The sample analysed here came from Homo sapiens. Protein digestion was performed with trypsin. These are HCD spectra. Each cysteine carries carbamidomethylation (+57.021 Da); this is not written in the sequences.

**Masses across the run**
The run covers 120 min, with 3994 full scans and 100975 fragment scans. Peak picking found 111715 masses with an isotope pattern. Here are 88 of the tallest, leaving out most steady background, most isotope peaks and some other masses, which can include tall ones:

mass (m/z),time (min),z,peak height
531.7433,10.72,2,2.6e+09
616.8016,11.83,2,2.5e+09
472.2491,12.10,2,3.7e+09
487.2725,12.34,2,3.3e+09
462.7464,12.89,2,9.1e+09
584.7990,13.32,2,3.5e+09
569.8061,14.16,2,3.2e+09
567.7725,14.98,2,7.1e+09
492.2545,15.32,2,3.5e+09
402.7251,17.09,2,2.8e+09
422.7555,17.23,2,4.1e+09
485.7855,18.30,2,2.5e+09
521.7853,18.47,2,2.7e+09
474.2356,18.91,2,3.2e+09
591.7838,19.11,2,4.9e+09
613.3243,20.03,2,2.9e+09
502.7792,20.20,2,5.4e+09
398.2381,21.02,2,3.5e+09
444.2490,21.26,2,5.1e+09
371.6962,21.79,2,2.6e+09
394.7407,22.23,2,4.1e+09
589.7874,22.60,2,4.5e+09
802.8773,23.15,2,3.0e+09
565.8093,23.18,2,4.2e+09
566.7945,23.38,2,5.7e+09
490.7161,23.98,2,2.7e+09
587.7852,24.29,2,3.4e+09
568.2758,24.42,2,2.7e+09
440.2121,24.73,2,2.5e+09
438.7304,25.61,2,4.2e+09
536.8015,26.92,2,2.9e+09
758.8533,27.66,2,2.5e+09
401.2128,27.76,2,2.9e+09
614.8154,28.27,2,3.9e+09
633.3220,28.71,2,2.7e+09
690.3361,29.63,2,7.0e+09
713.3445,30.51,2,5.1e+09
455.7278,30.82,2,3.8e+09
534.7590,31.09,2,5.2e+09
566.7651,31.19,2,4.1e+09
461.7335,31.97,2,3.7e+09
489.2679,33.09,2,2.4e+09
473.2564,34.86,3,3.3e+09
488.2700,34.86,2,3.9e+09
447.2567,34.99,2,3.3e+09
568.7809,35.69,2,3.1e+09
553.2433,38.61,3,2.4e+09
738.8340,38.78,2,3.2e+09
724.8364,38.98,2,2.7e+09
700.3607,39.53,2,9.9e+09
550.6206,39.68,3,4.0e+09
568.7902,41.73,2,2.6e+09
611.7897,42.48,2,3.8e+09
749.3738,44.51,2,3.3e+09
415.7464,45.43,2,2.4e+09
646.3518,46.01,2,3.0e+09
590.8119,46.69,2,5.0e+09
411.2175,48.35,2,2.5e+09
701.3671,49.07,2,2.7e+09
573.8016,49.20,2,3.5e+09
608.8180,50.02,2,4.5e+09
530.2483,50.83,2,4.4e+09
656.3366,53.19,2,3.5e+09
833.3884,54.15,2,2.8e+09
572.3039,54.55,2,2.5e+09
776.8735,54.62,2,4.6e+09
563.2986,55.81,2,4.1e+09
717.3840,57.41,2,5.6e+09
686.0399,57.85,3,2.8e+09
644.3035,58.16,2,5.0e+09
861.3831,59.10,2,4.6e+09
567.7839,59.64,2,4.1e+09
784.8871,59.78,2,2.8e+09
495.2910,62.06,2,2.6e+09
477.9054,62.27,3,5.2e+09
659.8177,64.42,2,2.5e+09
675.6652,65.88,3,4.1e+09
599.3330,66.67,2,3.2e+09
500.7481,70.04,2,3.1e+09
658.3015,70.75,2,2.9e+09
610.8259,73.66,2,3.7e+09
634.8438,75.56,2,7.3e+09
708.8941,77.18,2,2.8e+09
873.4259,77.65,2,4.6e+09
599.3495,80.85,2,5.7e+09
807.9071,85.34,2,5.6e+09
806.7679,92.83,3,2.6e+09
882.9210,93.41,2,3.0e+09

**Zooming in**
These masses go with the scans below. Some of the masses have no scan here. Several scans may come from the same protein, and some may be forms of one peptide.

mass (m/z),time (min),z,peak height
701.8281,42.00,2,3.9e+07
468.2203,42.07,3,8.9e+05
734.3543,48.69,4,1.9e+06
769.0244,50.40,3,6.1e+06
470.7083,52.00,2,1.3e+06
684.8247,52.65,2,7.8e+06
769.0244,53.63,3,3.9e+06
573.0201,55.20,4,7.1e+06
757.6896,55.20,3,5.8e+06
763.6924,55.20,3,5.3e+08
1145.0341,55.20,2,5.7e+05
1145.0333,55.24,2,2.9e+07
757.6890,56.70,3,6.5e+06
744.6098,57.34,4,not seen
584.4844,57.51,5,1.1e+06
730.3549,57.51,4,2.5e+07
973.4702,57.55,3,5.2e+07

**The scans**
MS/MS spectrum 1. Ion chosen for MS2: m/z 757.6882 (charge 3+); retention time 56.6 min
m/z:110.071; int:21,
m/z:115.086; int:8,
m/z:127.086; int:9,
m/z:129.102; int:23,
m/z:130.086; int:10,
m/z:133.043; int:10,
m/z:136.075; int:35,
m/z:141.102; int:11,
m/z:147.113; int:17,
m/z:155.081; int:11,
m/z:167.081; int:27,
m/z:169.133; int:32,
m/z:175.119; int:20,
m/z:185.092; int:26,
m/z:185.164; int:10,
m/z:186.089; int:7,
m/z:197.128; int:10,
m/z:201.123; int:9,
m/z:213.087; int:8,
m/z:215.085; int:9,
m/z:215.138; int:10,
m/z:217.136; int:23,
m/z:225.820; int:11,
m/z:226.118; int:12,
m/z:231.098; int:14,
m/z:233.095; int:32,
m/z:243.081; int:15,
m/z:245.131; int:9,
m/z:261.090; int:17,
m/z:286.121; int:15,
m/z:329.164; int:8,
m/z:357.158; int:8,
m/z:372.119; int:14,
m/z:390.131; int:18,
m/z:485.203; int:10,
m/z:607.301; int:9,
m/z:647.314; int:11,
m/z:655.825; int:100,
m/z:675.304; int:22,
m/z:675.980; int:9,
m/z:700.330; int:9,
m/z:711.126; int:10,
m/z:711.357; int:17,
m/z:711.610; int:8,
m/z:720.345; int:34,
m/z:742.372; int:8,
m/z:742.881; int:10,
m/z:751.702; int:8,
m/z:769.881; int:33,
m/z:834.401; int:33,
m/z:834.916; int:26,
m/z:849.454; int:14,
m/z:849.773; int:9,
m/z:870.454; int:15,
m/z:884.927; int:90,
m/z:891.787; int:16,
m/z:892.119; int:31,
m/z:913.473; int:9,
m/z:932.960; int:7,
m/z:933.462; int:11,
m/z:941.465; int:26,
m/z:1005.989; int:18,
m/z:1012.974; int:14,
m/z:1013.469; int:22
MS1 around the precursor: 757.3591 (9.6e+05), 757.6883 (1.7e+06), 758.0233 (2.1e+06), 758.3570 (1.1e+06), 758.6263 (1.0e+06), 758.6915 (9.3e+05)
Rank 1: EMEITEVEPPGRLDSSTQD[Dehydrated]R
Estimated probability: 25%
Runners-up: EMEITEVEPPGRLDSST[Dehydrated]QDR (confidence 25%); EMEITEVEPPGRLDS[Dehydrated]STQDR (confidence 20%); EMEITEVEPPGRLDSS[Dehydrated]TQDR (confidence 20%)
Peak labels under the best match:
* 127.086 = int(PG-CO)
* 155.081 = int(PG)
* 175.119 = y1
* 197.128 = int(IT-H2O)
* 213.087 = int(TE-H2O)
* 215.138 = int(IT)
* 231.098 = int(TE)
* 233.095 = a2
* 243.081 = b2-H2O
* 261.090 = b2
* 372.119 = b3-H2O
* 390.131 = b3
* 485.203 = b4-H2O
* 607.301 = y11++
* 647.314 = y12-NH3++
* 655.825 = y12++
* 675.304 = y6
* 720.345 = y13++
* 769.881 = y14++
* 834.401 = y15++
* 884.927 = y16++
* 932.960 = y17-NH3++
* 933.462 = y17-NH3++ iso1
* 941.465 = y17++
* 1005.989 = y18++

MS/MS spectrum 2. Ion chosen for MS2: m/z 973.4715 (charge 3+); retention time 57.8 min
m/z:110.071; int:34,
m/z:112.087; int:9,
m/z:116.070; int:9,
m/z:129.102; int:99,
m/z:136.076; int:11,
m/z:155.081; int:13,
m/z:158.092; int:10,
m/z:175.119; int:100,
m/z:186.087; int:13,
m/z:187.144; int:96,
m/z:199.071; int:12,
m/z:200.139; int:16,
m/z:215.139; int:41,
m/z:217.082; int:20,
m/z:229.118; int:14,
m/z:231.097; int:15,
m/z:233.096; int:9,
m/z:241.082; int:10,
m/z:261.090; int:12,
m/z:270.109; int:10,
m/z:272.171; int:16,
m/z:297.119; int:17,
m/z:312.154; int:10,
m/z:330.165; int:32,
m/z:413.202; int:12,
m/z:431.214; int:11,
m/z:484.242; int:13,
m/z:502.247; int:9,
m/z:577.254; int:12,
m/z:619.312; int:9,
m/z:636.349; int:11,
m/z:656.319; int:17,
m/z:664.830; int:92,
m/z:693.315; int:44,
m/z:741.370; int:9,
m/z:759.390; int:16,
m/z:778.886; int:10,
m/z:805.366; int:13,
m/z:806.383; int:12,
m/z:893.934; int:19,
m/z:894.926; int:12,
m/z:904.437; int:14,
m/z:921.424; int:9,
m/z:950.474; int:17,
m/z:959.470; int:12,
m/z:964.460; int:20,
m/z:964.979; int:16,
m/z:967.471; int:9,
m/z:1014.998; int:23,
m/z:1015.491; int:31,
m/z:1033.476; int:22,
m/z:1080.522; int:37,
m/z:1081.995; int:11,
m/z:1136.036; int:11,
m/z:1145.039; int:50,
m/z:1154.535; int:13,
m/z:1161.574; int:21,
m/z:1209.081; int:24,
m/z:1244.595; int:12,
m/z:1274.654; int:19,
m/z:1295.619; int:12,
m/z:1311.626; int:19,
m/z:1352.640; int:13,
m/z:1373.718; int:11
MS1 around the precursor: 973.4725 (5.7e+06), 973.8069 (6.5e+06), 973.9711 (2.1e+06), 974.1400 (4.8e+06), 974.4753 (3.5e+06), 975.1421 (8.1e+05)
Rank 1: TLDTAKEMEITEVEPPGRLDSSTQDR
Estimated probability: 99%
Runners-up: none found
Peak labels:
* 112.087 = immonium R-NH3
* 155.081 = int(PG)
* 158.092 = y1-NH3
* 175.119 = y1
* 187.144 = a2
* 199.071 = int(DT-H2O)
* 200.139 = int(AK)
* 215.139 = b2
* 217.082 = int(DT)
* 229.118 = int(LD)
* 231.097 = int(TE)
* 233.096 = int(EM-CO)
* 261.090 = int(EM)
* 312.154 = b3-H2O
* 330.165 = b3
* 413.202 = b4-H2O
* 431.214 = b4
* 484.242 = b5-H2O
* 502.247 = b5
* 636.349 = int(PPGRLD)
* 656.319 = y12-NH3++
* 664.830 = y12++
* 693.315 = y6
* 741.370 = b7-H2O
* 759.390 = b7
* 778.886 = y14++
* 893.934 = y16++
* 921.424 = y8
* 950.474 = y17++
* 967.471 = p-H2O+++
* 1014.998 = y18++
* 1015.491 = y18++ iso1
* 1080.522 = y19++
* 1136.036 = y20-H2O++
* 1145.039 = y20++
* 1209.081 = y21++
* 1244.595 = y22++
* 1311.626 = y12-NH3
* 1352.640 = y24++

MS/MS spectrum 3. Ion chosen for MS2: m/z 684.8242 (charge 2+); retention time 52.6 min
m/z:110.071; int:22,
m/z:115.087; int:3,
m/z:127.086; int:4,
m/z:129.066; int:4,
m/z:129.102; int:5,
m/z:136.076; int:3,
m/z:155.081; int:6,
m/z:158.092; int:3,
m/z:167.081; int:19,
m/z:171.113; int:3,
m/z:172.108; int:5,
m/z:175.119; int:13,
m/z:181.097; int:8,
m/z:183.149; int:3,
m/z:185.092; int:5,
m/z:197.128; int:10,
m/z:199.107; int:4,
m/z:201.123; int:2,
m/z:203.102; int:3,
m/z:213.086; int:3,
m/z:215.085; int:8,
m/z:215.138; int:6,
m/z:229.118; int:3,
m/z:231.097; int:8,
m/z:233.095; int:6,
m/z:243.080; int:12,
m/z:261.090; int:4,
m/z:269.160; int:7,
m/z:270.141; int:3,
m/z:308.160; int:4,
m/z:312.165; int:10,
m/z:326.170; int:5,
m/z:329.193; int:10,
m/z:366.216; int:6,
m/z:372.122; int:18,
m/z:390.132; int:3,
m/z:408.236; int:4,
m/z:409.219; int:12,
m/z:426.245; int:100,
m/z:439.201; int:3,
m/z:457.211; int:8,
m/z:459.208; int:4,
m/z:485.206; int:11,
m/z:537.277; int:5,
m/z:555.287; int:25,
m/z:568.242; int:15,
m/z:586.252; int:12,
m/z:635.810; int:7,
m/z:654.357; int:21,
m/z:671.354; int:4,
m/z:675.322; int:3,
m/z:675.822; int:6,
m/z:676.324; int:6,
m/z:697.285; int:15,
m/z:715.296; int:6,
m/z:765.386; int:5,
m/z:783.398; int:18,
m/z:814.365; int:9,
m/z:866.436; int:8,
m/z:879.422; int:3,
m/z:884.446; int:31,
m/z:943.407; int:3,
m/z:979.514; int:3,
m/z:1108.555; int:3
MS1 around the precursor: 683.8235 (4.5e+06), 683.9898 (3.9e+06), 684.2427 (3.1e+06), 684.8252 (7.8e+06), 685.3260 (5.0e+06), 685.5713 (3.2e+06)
Rank 1: EMEIT[Dehydrated]EVEPPGR
Estimated probability: 50%
Runners-up: EME[Dehydrated]ITEVEPPGR (confidence 20%); none of these (confidence 30%)
Peak labels under the best match:
* 127.086 = int(PG-CO)
* 155.081 = int(PG)
* 158.092 = y1-NH3
* 175.119 = y1
* 185.092 = int(T[Dehydrated]E-CO)
* 197.128 = int(IT[Dehydrated])
* 201.123 = int(EV-CO)
* 213.086 = int(T[Dehydrated]E)
* 229.118 = int(EV)
* 233.095 = a2
* 243.080 = b2-H2O
* 261.090 = b2
* 308.160 = int(EIT[Dehydrated]-H2O)
* 312.165 = y3-NH3
* 326.170 = int(EIT[Dehydrated])
* 329.193 = y3
* 372.122 = b3-H2O
* 390.132 = b3
* 408.236 = y4-H2O
* 409.219 = y4-NH3
* 426.245 = y4
* 457.211 = int(MEIT[Dehydrated])
* 485.206 = b4-H2O
* 537.277 = y5-H2O
* 555.287 = y5
* 568.242 = b5-H2O
* 586.252 = b5
* 654.357 = y6
* 675.822 = p-H2O++
* 676.324 = p-H2O++ iso1
* 697.285 = b6-H2O
* 715.296 = b6
* 765.386 = y7-H2O
* 783.398 = y7
* 814.365 = b7
* 866.436 = y8
* 943.407 = b8
* 979.514 = y9
* 1108.555 = y10

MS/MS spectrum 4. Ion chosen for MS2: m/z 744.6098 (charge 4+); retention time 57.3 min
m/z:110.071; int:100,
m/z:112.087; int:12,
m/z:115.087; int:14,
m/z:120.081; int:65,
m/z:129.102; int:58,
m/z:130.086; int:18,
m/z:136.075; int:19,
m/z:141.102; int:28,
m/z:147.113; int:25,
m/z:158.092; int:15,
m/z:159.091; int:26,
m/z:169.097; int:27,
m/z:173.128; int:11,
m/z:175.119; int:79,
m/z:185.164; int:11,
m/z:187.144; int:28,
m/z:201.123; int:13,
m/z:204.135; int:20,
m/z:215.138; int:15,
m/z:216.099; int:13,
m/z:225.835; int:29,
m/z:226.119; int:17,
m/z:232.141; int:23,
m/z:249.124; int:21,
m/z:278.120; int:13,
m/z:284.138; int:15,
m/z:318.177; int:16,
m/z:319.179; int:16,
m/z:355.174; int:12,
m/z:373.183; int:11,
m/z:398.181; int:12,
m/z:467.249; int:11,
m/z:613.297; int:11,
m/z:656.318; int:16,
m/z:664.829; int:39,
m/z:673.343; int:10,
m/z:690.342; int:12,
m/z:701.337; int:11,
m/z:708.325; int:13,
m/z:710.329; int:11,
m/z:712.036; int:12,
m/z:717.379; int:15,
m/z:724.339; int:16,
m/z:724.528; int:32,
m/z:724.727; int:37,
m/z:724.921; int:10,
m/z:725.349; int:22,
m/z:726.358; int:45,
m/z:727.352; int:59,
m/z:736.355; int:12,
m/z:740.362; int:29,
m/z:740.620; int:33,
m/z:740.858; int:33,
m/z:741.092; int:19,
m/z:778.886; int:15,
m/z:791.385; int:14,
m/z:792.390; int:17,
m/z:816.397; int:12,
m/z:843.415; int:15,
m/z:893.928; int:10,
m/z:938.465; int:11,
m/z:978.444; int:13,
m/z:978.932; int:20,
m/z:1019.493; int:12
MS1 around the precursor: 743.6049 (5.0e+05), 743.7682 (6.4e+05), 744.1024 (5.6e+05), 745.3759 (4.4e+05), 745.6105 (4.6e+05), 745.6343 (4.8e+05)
Rank 1: no peptide assigned

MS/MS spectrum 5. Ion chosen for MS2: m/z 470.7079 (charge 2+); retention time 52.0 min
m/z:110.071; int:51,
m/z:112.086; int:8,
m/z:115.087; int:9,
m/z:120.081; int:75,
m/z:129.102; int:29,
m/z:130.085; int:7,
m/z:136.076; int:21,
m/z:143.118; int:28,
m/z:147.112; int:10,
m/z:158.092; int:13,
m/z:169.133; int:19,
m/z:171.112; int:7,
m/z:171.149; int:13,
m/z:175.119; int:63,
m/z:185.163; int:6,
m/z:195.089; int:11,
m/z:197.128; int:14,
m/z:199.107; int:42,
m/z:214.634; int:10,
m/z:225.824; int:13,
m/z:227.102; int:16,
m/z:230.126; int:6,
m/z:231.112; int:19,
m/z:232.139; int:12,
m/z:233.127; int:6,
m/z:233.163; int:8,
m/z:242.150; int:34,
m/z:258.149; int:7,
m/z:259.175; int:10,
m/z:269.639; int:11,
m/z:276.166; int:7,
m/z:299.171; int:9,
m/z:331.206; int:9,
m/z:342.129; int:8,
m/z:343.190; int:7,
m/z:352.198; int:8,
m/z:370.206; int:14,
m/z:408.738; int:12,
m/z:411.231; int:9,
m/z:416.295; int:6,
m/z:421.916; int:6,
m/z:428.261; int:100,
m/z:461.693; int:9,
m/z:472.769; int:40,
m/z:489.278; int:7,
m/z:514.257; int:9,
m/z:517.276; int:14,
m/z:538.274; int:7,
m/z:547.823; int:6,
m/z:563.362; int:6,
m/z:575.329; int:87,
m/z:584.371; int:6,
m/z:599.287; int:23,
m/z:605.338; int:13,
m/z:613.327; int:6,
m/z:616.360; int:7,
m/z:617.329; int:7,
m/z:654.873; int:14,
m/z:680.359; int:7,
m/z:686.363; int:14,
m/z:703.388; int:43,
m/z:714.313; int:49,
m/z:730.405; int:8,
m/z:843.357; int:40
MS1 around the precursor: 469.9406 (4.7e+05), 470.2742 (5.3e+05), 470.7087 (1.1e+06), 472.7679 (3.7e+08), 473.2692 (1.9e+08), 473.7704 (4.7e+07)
Rank 1: PEDEGHTR
Estimated probability: 98%
Runners-up: none found
Peak labels:
* 110.071 = immonium H
* 112.086 = immonium R-NH3
* 158.092 = y1-NH3
* 175.119 = y1
* 199.107 = a2
* 227.102 = b2
* 276.166 = y2
* 342.129 = b3
* 599.287 = y5
* 714.313 = y6
* 843.357 = y7

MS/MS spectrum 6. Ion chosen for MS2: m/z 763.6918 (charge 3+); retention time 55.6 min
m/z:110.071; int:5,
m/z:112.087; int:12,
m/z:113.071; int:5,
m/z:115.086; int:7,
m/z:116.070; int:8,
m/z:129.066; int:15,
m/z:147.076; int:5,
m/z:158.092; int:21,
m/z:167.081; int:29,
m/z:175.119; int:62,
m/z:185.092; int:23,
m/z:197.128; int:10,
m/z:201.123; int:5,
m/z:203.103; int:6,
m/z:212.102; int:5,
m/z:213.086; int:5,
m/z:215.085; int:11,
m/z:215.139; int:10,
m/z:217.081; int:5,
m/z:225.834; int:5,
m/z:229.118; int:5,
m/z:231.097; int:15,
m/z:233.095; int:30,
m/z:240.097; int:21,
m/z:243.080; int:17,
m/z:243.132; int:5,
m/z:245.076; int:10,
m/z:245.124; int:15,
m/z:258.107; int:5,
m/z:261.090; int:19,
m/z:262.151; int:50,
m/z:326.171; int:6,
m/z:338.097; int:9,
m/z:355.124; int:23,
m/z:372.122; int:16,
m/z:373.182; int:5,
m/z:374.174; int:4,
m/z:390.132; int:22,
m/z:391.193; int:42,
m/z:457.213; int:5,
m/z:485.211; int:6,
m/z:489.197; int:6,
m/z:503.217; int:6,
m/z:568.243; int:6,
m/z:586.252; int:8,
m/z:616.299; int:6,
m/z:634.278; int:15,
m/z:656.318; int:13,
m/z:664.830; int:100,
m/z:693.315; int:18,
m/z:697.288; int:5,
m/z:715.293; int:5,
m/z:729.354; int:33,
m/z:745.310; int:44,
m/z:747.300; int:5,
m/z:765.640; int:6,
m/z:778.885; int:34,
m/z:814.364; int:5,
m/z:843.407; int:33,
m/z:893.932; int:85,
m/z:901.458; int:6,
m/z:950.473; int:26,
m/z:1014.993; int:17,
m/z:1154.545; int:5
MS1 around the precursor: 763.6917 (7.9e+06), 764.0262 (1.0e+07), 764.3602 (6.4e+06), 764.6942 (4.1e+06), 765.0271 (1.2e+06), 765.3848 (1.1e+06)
Relative to scan 2, this peptide measures about 629.34 Da lighter. The peaks in common include that scan's y1, y6, y12++, y14++, y16++, y17++ and y18++.
Rank 1: EMEITEVEPPGRLDSSTQDR
Estimated probability: 98%
Runners-up: none found
Peak labels:
* 112.087 = immonium R-NH3
* 158.092 = y1-NH3
* 175.119 = y1
* 197.128 = int(IT-H2O)
* 201.123 = int(EV-CO)
* 203.103 = int(TE-CO)
* 213.086 = int(TE-H2O)
* 215.139 = int(IT)
* 229.118 = int(EV)
* 231.097 = int(TE)
* 233.095 = a2
* 243.080 = b2-H2O
* 243.132 = int(EI)
* 261.090 = b2
* 326.171 = int(VEP)
* 372.122 = b3-H2O
* 374.174 = int(MEI)
* 390.132 = b3
* 485.211 = b4-H2O
* 503.217 = b4
* 586.252 = b5-H2O
* 616.299 = y11++
* 656.318 = y12-NH3++
* 664.830 = y12++
* 693.315 = y6
* 715.293 = b6-H2O
* 729.354 = y13++
* 778.885 = y14++
* 814.364 = b7-H2O
* 843.407 = y15++
* 893.932 = y16++
* 950.473 = y17++
* 1014.993 = y18++

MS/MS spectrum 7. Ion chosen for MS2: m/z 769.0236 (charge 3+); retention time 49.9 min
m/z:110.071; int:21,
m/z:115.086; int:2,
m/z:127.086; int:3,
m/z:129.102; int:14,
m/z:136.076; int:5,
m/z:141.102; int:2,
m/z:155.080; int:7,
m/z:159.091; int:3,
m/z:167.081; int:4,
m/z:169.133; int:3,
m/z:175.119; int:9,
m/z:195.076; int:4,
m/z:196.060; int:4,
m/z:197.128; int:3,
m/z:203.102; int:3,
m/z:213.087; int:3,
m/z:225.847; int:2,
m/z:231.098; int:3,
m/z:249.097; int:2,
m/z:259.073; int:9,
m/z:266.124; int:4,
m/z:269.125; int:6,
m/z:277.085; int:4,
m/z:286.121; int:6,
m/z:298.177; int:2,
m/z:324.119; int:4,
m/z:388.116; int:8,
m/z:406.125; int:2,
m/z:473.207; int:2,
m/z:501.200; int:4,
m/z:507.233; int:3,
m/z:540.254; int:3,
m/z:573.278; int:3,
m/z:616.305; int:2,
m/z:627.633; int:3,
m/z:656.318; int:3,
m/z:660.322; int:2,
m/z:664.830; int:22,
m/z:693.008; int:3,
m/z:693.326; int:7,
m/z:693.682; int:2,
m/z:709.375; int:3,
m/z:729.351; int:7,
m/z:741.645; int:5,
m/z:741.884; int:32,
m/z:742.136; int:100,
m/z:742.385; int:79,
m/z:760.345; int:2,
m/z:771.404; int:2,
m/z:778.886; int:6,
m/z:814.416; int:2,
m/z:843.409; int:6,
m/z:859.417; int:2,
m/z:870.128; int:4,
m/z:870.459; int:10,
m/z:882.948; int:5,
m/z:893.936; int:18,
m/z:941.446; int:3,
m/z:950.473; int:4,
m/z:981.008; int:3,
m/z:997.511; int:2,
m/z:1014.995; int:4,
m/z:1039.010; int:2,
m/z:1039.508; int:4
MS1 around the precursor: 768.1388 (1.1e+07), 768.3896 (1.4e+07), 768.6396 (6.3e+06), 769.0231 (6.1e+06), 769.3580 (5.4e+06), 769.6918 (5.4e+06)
Relative to scan 6, this peptide measures about 16.00 Da heavier. Recurring here: scan 6's y11++, y12++, y13++, y14++, y15++, y16++, y17++ and y18++. Shifted by that mass: scan 6's b2 to 277.085, b3 to 406.125.
Rank 1: EM[Oxidation]EITEVEPPGRLDSSTQDR
Estimated probability: 99%
Runners-up: none found
Peak labels:
* 175.119 = y1
* 213.087 = b2-CH4SO
* 259.073 = b2-H2O
* 277.085 = b2
* 388.116 = b3-H2O
* 406.125 = b3
* 501.200 = b4-H2O
* 616.305 = y11++
* 656.318 = y12-NH3++
* 664.830 = y12++
* 729.351 = y13++
* 778.886 = y14++
* 843.409 = y15++
* 893.936 = y16++
* 950.473 = y17++
* 1014.995 = y18++

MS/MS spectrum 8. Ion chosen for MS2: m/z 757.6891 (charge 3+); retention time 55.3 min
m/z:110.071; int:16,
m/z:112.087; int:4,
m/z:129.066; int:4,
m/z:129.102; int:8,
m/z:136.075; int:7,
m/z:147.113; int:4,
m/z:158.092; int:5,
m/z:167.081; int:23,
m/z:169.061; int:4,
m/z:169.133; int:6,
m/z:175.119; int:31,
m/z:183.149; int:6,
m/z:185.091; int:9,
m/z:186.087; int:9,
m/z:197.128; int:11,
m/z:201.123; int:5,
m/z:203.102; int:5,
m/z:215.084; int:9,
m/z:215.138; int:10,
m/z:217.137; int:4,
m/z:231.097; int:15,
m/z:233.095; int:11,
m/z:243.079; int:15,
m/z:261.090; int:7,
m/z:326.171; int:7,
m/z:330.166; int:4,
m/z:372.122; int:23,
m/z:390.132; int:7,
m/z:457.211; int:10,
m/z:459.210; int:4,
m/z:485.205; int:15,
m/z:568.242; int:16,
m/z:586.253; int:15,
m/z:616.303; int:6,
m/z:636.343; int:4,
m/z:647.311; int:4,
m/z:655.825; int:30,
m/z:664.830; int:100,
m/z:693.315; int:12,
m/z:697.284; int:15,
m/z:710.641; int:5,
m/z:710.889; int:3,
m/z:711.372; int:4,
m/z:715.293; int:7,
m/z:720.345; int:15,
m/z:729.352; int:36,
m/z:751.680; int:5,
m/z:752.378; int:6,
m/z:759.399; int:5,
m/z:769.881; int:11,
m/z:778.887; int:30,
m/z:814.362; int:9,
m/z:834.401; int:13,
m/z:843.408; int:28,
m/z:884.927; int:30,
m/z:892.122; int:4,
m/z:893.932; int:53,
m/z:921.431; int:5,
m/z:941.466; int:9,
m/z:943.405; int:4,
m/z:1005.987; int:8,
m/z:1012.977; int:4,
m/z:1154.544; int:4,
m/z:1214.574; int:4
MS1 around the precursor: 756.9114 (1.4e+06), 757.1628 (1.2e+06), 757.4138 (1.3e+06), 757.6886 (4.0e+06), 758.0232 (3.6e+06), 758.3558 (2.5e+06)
Against scan 6, the neutral mass is about 18.01 Da lighter. Shared peaks include that scan's b3, y1, y6, y11++, y12++, y13++, y14++ and y15++. Moved by the same mass, divided by the ion's charge: scan 6's y16++ to 884.927, y17++ to 941.466, y18++ to 1005.987.
Rank 1: EMEIT[Dehydrated]EVEPPGRLDSSTQDR
Estimated probability: 70%
Runners-up: EMEITE[Dehydrated]VEPPGRLDSSTQDR (confidence 15%); none of these (confidence 15%)
Peak labels under the best match:
* 112.087 = immonium R-NH3
* 158.092 = y1-NH3
* 169.133 = int(IT[Dehydrated]-CO)
* 175.119 = y1
* 197.128 = int(IT[Dehydrated])
* 233.095 = a2
* 243.079 = b2-H2O
* 261.090 = b2
* 326.171 = int(EIT[Dehydrated])
* 372.122 = b3-H2O
* 390.132 = b3
* 457.211 = int(MEIT[Dehydrated])
* 485.205 = b4-H2O
* 568.242 = b5-H2O
* 586.253 = b5
* 616.303 = y11++
* 636.343 = int(PPGRLD)
* 655.825 = y12-H2O++
* 664.830 = y12++
* 693.315 = y6
* 697.284 = b6-H2O
* 715.293 = b6
* 720.345 = y13-H2O++
* 729.352 = y13++
* 751.680 = p-H2O+++
* 769.881 = y14-H2O++
* 778.887 = y14++
* 814.362 = b7
* 834.401 = y15-H2O++
* 843.408 = y15++
* 884.927 = y16++
* 921.431 = y8
* 941.466 = y17++
* 943.405 = b8
* 1005.987 = y18++
* 1214.574 = y11-NH3

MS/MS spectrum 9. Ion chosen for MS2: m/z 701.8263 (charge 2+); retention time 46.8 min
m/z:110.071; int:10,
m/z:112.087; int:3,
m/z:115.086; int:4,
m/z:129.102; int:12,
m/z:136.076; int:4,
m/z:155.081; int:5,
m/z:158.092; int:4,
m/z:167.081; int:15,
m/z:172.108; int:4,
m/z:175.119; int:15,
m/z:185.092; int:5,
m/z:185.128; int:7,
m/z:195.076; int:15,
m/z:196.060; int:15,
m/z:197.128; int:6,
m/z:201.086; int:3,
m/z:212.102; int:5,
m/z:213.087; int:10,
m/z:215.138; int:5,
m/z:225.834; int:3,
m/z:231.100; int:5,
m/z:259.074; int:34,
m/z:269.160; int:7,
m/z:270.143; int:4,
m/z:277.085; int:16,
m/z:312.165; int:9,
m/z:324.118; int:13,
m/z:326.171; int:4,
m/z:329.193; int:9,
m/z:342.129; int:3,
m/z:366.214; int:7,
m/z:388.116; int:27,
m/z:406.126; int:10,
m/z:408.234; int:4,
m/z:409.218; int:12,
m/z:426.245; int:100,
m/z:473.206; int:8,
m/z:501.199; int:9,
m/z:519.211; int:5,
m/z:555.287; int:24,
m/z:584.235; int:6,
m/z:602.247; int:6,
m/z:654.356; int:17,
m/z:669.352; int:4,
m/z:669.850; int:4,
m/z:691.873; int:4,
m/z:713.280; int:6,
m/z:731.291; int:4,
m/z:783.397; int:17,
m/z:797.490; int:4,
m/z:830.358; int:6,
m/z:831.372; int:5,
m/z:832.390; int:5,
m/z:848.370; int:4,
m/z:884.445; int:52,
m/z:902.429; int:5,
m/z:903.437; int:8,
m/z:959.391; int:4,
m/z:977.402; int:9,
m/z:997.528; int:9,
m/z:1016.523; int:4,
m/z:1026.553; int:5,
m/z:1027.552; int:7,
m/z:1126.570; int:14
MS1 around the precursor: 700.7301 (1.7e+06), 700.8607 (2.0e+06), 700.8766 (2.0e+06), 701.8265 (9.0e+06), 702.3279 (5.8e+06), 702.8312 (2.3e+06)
Relative to scan 7, the neutral mass is about 902.41 Da lighter. The peaks in common include that scan's b2, b3 and y1.
Rank 1: EM[Oxidation]EITEVEPPGR
Estimated probability: 99%
Runners-up: none found
Peak labels:
* 112.087 = immonium R-NH3
* 155.081 = int(PG)
* 158.092 = y1-NH3
* 175.119 = y1
* 197.128 = int(IT-H2O)
* 213.087 = b2-CH4SO
* 215.138 = int(IT)
* 259.074 = b2-H2O
* 277.085 = b2
* 312.165 = y3-NH3
* 326.171 = int(VEP)
* 329.193 = y3
* 342.129 = b3-CH4SO
* 388.116 = b3-H2O
* 406.126 = b3
* 408.234 = y4-H2O
* 409.218 = y4-NH3
* 426.245 = y4
* 501.199 = b4-H2O
* 519.211 = b4
* 555.287 = y5
* 602.247 = b5-H2O
* 654.356 = y6
* 731.291 = b6-H2O
* 783.397 = y7
* 830.358 = b7-H2O
* 848.370 = b7
* 884.445 = y8
* 959.391 = b8-H2O
* 997.528 = y9
* 1126.570 = y10

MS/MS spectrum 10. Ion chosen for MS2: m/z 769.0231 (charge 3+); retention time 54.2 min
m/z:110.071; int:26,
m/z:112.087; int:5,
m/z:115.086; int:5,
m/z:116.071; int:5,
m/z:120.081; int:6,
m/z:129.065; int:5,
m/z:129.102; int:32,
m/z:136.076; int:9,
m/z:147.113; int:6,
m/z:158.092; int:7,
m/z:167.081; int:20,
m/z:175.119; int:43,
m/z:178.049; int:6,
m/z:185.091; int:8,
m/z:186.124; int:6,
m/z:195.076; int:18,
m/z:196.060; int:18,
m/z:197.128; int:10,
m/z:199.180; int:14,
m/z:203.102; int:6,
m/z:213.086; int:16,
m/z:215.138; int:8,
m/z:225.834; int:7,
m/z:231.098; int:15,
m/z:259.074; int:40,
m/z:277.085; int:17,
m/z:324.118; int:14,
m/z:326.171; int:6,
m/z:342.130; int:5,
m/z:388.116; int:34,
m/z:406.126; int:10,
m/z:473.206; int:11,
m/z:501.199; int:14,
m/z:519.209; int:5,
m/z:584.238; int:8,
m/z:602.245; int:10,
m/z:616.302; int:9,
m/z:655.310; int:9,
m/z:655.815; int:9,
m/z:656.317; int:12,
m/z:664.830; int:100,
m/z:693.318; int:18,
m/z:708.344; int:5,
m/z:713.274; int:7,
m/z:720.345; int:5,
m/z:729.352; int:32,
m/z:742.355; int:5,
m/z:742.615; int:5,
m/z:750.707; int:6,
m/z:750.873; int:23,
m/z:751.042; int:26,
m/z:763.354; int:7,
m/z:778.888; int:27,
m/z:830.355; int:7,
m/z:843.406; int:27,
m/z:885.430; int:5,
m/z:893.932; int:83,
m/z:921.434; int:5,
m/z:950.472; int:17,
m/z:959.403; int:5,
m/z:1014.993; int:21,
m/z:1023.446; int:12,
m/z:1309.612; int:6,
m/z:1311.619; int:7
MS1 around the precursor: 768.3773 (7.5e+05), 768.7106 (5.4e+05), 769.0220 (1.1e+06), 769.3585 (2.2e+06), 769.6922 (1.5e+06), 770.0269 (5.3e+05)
Same precursor as scan 7, but 4 min later. Recurring here: scan 7's y11++, y12++, y13++, y14++, y15++, y16++, y17++ and y18++.
Rank 1: EM[Oxidation]EITEVEPPGRLDSSTQDR
Estimated probability: 99%
Runners-up: none found
Peak labels:
* 112.087 = immonium R-NH3
* 158.092 = y1-NH3
* 175.119 = y1
* 197.128 = int(IT-H2O)
* 203.102 = int(TE-CO)
* 213.086 = b2-CH4SO
* 215.138 = int(IT)
* 231.098 = int(TE)
* 259.074 = b2-H2O
* 277.085 = b2
* 326.171 = int(VEP)
* 342.130 = b3-CH4SO
* 388.116 = b3-H2O
* 406.126 = b3
* 501.199 = b4-H2O
* 519.209 = b4
* 602.245 = b5-H2O
* 616.302 = y11++
* 656.317 = y12-NH3++
* 664.830 = y12++
* 693.318 = y6
* 720.345 = y13-H2O++
* 729.352 = y13++
* 763.354 = p-NH3+++
* 778.888 = y14++
* 830.355 = b7-H2O
* 843.406 = y15++
* 893.932 = y16++
* 921.434 = y8
* 950.472 = y17++
* 959.403 = b8-H2O
* 1014.993 = y18++
* 1311.619 = y12-NH3

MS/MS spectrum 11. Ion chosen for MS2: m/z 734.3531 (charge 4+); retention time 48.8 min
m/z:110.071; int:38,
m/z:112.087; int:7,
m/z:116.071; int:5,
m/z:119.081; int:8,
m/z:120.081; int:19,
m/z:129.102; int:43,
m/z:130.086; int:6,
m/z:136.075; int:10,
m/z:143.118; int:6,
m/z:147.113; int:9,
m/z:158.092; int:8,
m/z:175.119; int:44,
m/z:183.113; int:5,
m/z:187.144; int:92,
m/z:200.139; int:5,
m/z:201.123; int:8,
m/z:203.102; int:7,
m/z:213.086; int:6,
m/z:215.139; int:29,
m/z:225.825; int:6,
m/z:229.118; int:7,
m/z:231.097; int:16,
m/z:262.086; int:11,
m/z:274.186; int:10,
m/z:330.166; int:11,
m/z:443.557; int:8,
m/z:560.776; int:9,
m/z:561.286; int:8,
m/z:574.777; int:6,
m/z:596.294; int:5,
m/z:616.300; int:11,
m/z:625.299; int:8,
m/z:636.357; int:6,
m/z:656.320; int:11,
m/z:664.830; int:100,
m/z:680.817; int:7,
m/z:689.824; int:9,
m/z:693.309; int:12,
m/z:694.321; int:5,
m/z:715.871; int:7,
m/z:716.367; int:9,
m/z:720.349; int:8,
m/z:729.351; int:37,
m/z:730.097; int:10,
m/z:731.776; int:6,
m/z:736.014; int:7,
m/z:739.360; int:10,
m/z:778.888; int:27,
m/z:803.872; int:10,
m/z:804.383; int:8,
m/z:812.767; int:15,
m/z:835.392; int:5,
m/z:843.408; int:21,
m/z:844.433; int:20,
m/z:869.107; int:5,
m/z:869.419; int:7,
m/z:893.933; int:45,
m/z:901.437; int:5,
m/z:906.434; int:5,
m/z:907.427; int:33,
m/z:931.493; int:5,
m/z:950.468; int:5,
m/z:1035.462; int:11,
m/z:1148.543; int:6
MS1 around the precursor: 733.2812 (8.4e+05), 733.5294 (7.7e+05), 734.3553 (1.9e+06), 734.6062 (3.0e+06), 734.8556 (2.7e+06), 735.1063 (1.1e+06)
Against scan 2, the neutral mass is about 15.99 Da heavier. Shared peaks include scan 2's b2, b3, y1, y6, y12++, y14++, y16++ and y17++.
Rank 1: TLDTAKEM[Oxidation]EITEVEPPGRLDSSTQDR
Estimated probability: 99%
Runners-up: none found
Peak labels:
* 112.087 = immonium R-NH3
* 158.092 = y1-NH3
* 175.119 = y1
* 187.144 = a2
* 200.139 = int(AK)
* 201.123 = int(LD-CO)
* 203.102 = int(TE-CO)
* 213.086 = int(TE-H2O)
* 215.139 = b2
* 229.118 = int(LD)
* 231.097 = int(TE)
* 330.166 = b3
* 443.557 = y12+++
* 574.777 = b10++
* 596.294 = y16+++
* 616.300 = y11++
* 625.299 = b11++
* 656.320 = y12-NH3++
* 664.830 = y12++
* 680.817 = b12-H2O++
* 689.824 = b12++
* 693.309 = y6
* 720.349 = y13-H2O++
* 729.351 = y13++
* 730.097 = p-NH3++++
* 739.360 = b13++
* 778.888 = y14++
* 803.872 = b14++
* 835.392 = y22+++
* 843.408 = y15++
* 893.933 = y16++
* 906.434 = b8
* 907.427 = y24+++
* 950.468 = y17++
* 1035.462 = b9
* 1148.543 = b10

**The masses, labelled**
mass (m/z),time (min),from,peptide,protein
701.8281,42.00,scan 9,EM[Oxidation]EITEVEPPGR,BRD7
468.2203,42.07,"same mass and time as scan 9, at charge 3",EM[Oxidation]EITEVEPPGR,BRD7
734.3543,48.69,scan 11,TLDTAKEM[Oxidation]EITEVEPPGRLDSSTQDR,BRD7
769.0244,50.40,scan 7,EM[Oxidation]EITEVEPPGRLDSSTQDR,BRD7
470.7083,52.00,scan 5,PEDEGHTR,BRD7
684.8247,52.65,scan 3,EMEIT[Dehydrated]EVEPPGR (uncertain),"BRD7, if the peptide is right"
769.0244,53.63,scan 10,EM[Oxidation]EITEVEPPGRLDSSTQDR,BRD7
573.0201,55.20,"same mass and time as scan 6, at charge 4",EMEITEVEPPGRLDSSTQDR,BRD7
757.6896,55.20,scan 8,EMEIT[Dehydrated]EVEPPGRLDSSTQDR (site uncertain),BRD7
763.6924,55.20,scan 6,EMEITEVEPPGRLDSSTQDR,BRD7
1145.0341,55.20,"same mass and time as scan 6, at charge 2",EMEITEVEPPGRLDSSTQDR,BRD7
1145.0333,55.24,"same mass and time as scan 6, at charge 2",EMEITEVEPPGRLDSSTQDR,BRD7
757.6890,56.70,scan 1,EMEITEVEPPGRLDSSTQD[Dehydrated]R (site uncertain),BRD7
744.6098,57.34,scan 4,unlabelled,-
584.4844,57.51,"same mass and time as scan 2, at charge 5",TLDTAKEMEITEVEPPGRLDSSTQDR,BRD7
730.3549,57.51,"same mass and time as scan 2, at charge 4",TLDTAKEMEITEVEPPGRLDSSTQDR,BRD7
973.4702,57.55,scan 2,TLDTAKEMEITEVEPPGRLDSSTQDR,BRD7

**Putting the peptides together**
- Scans 1, 2, 5, 6, 7, 8, 9, 10 and 11: 4 peptides of Bromodomain-containing protein 7 (BRD7, Q9NPI1). These scans cover residues 484-517 of its 651 residues. Scan 3 may belong here too.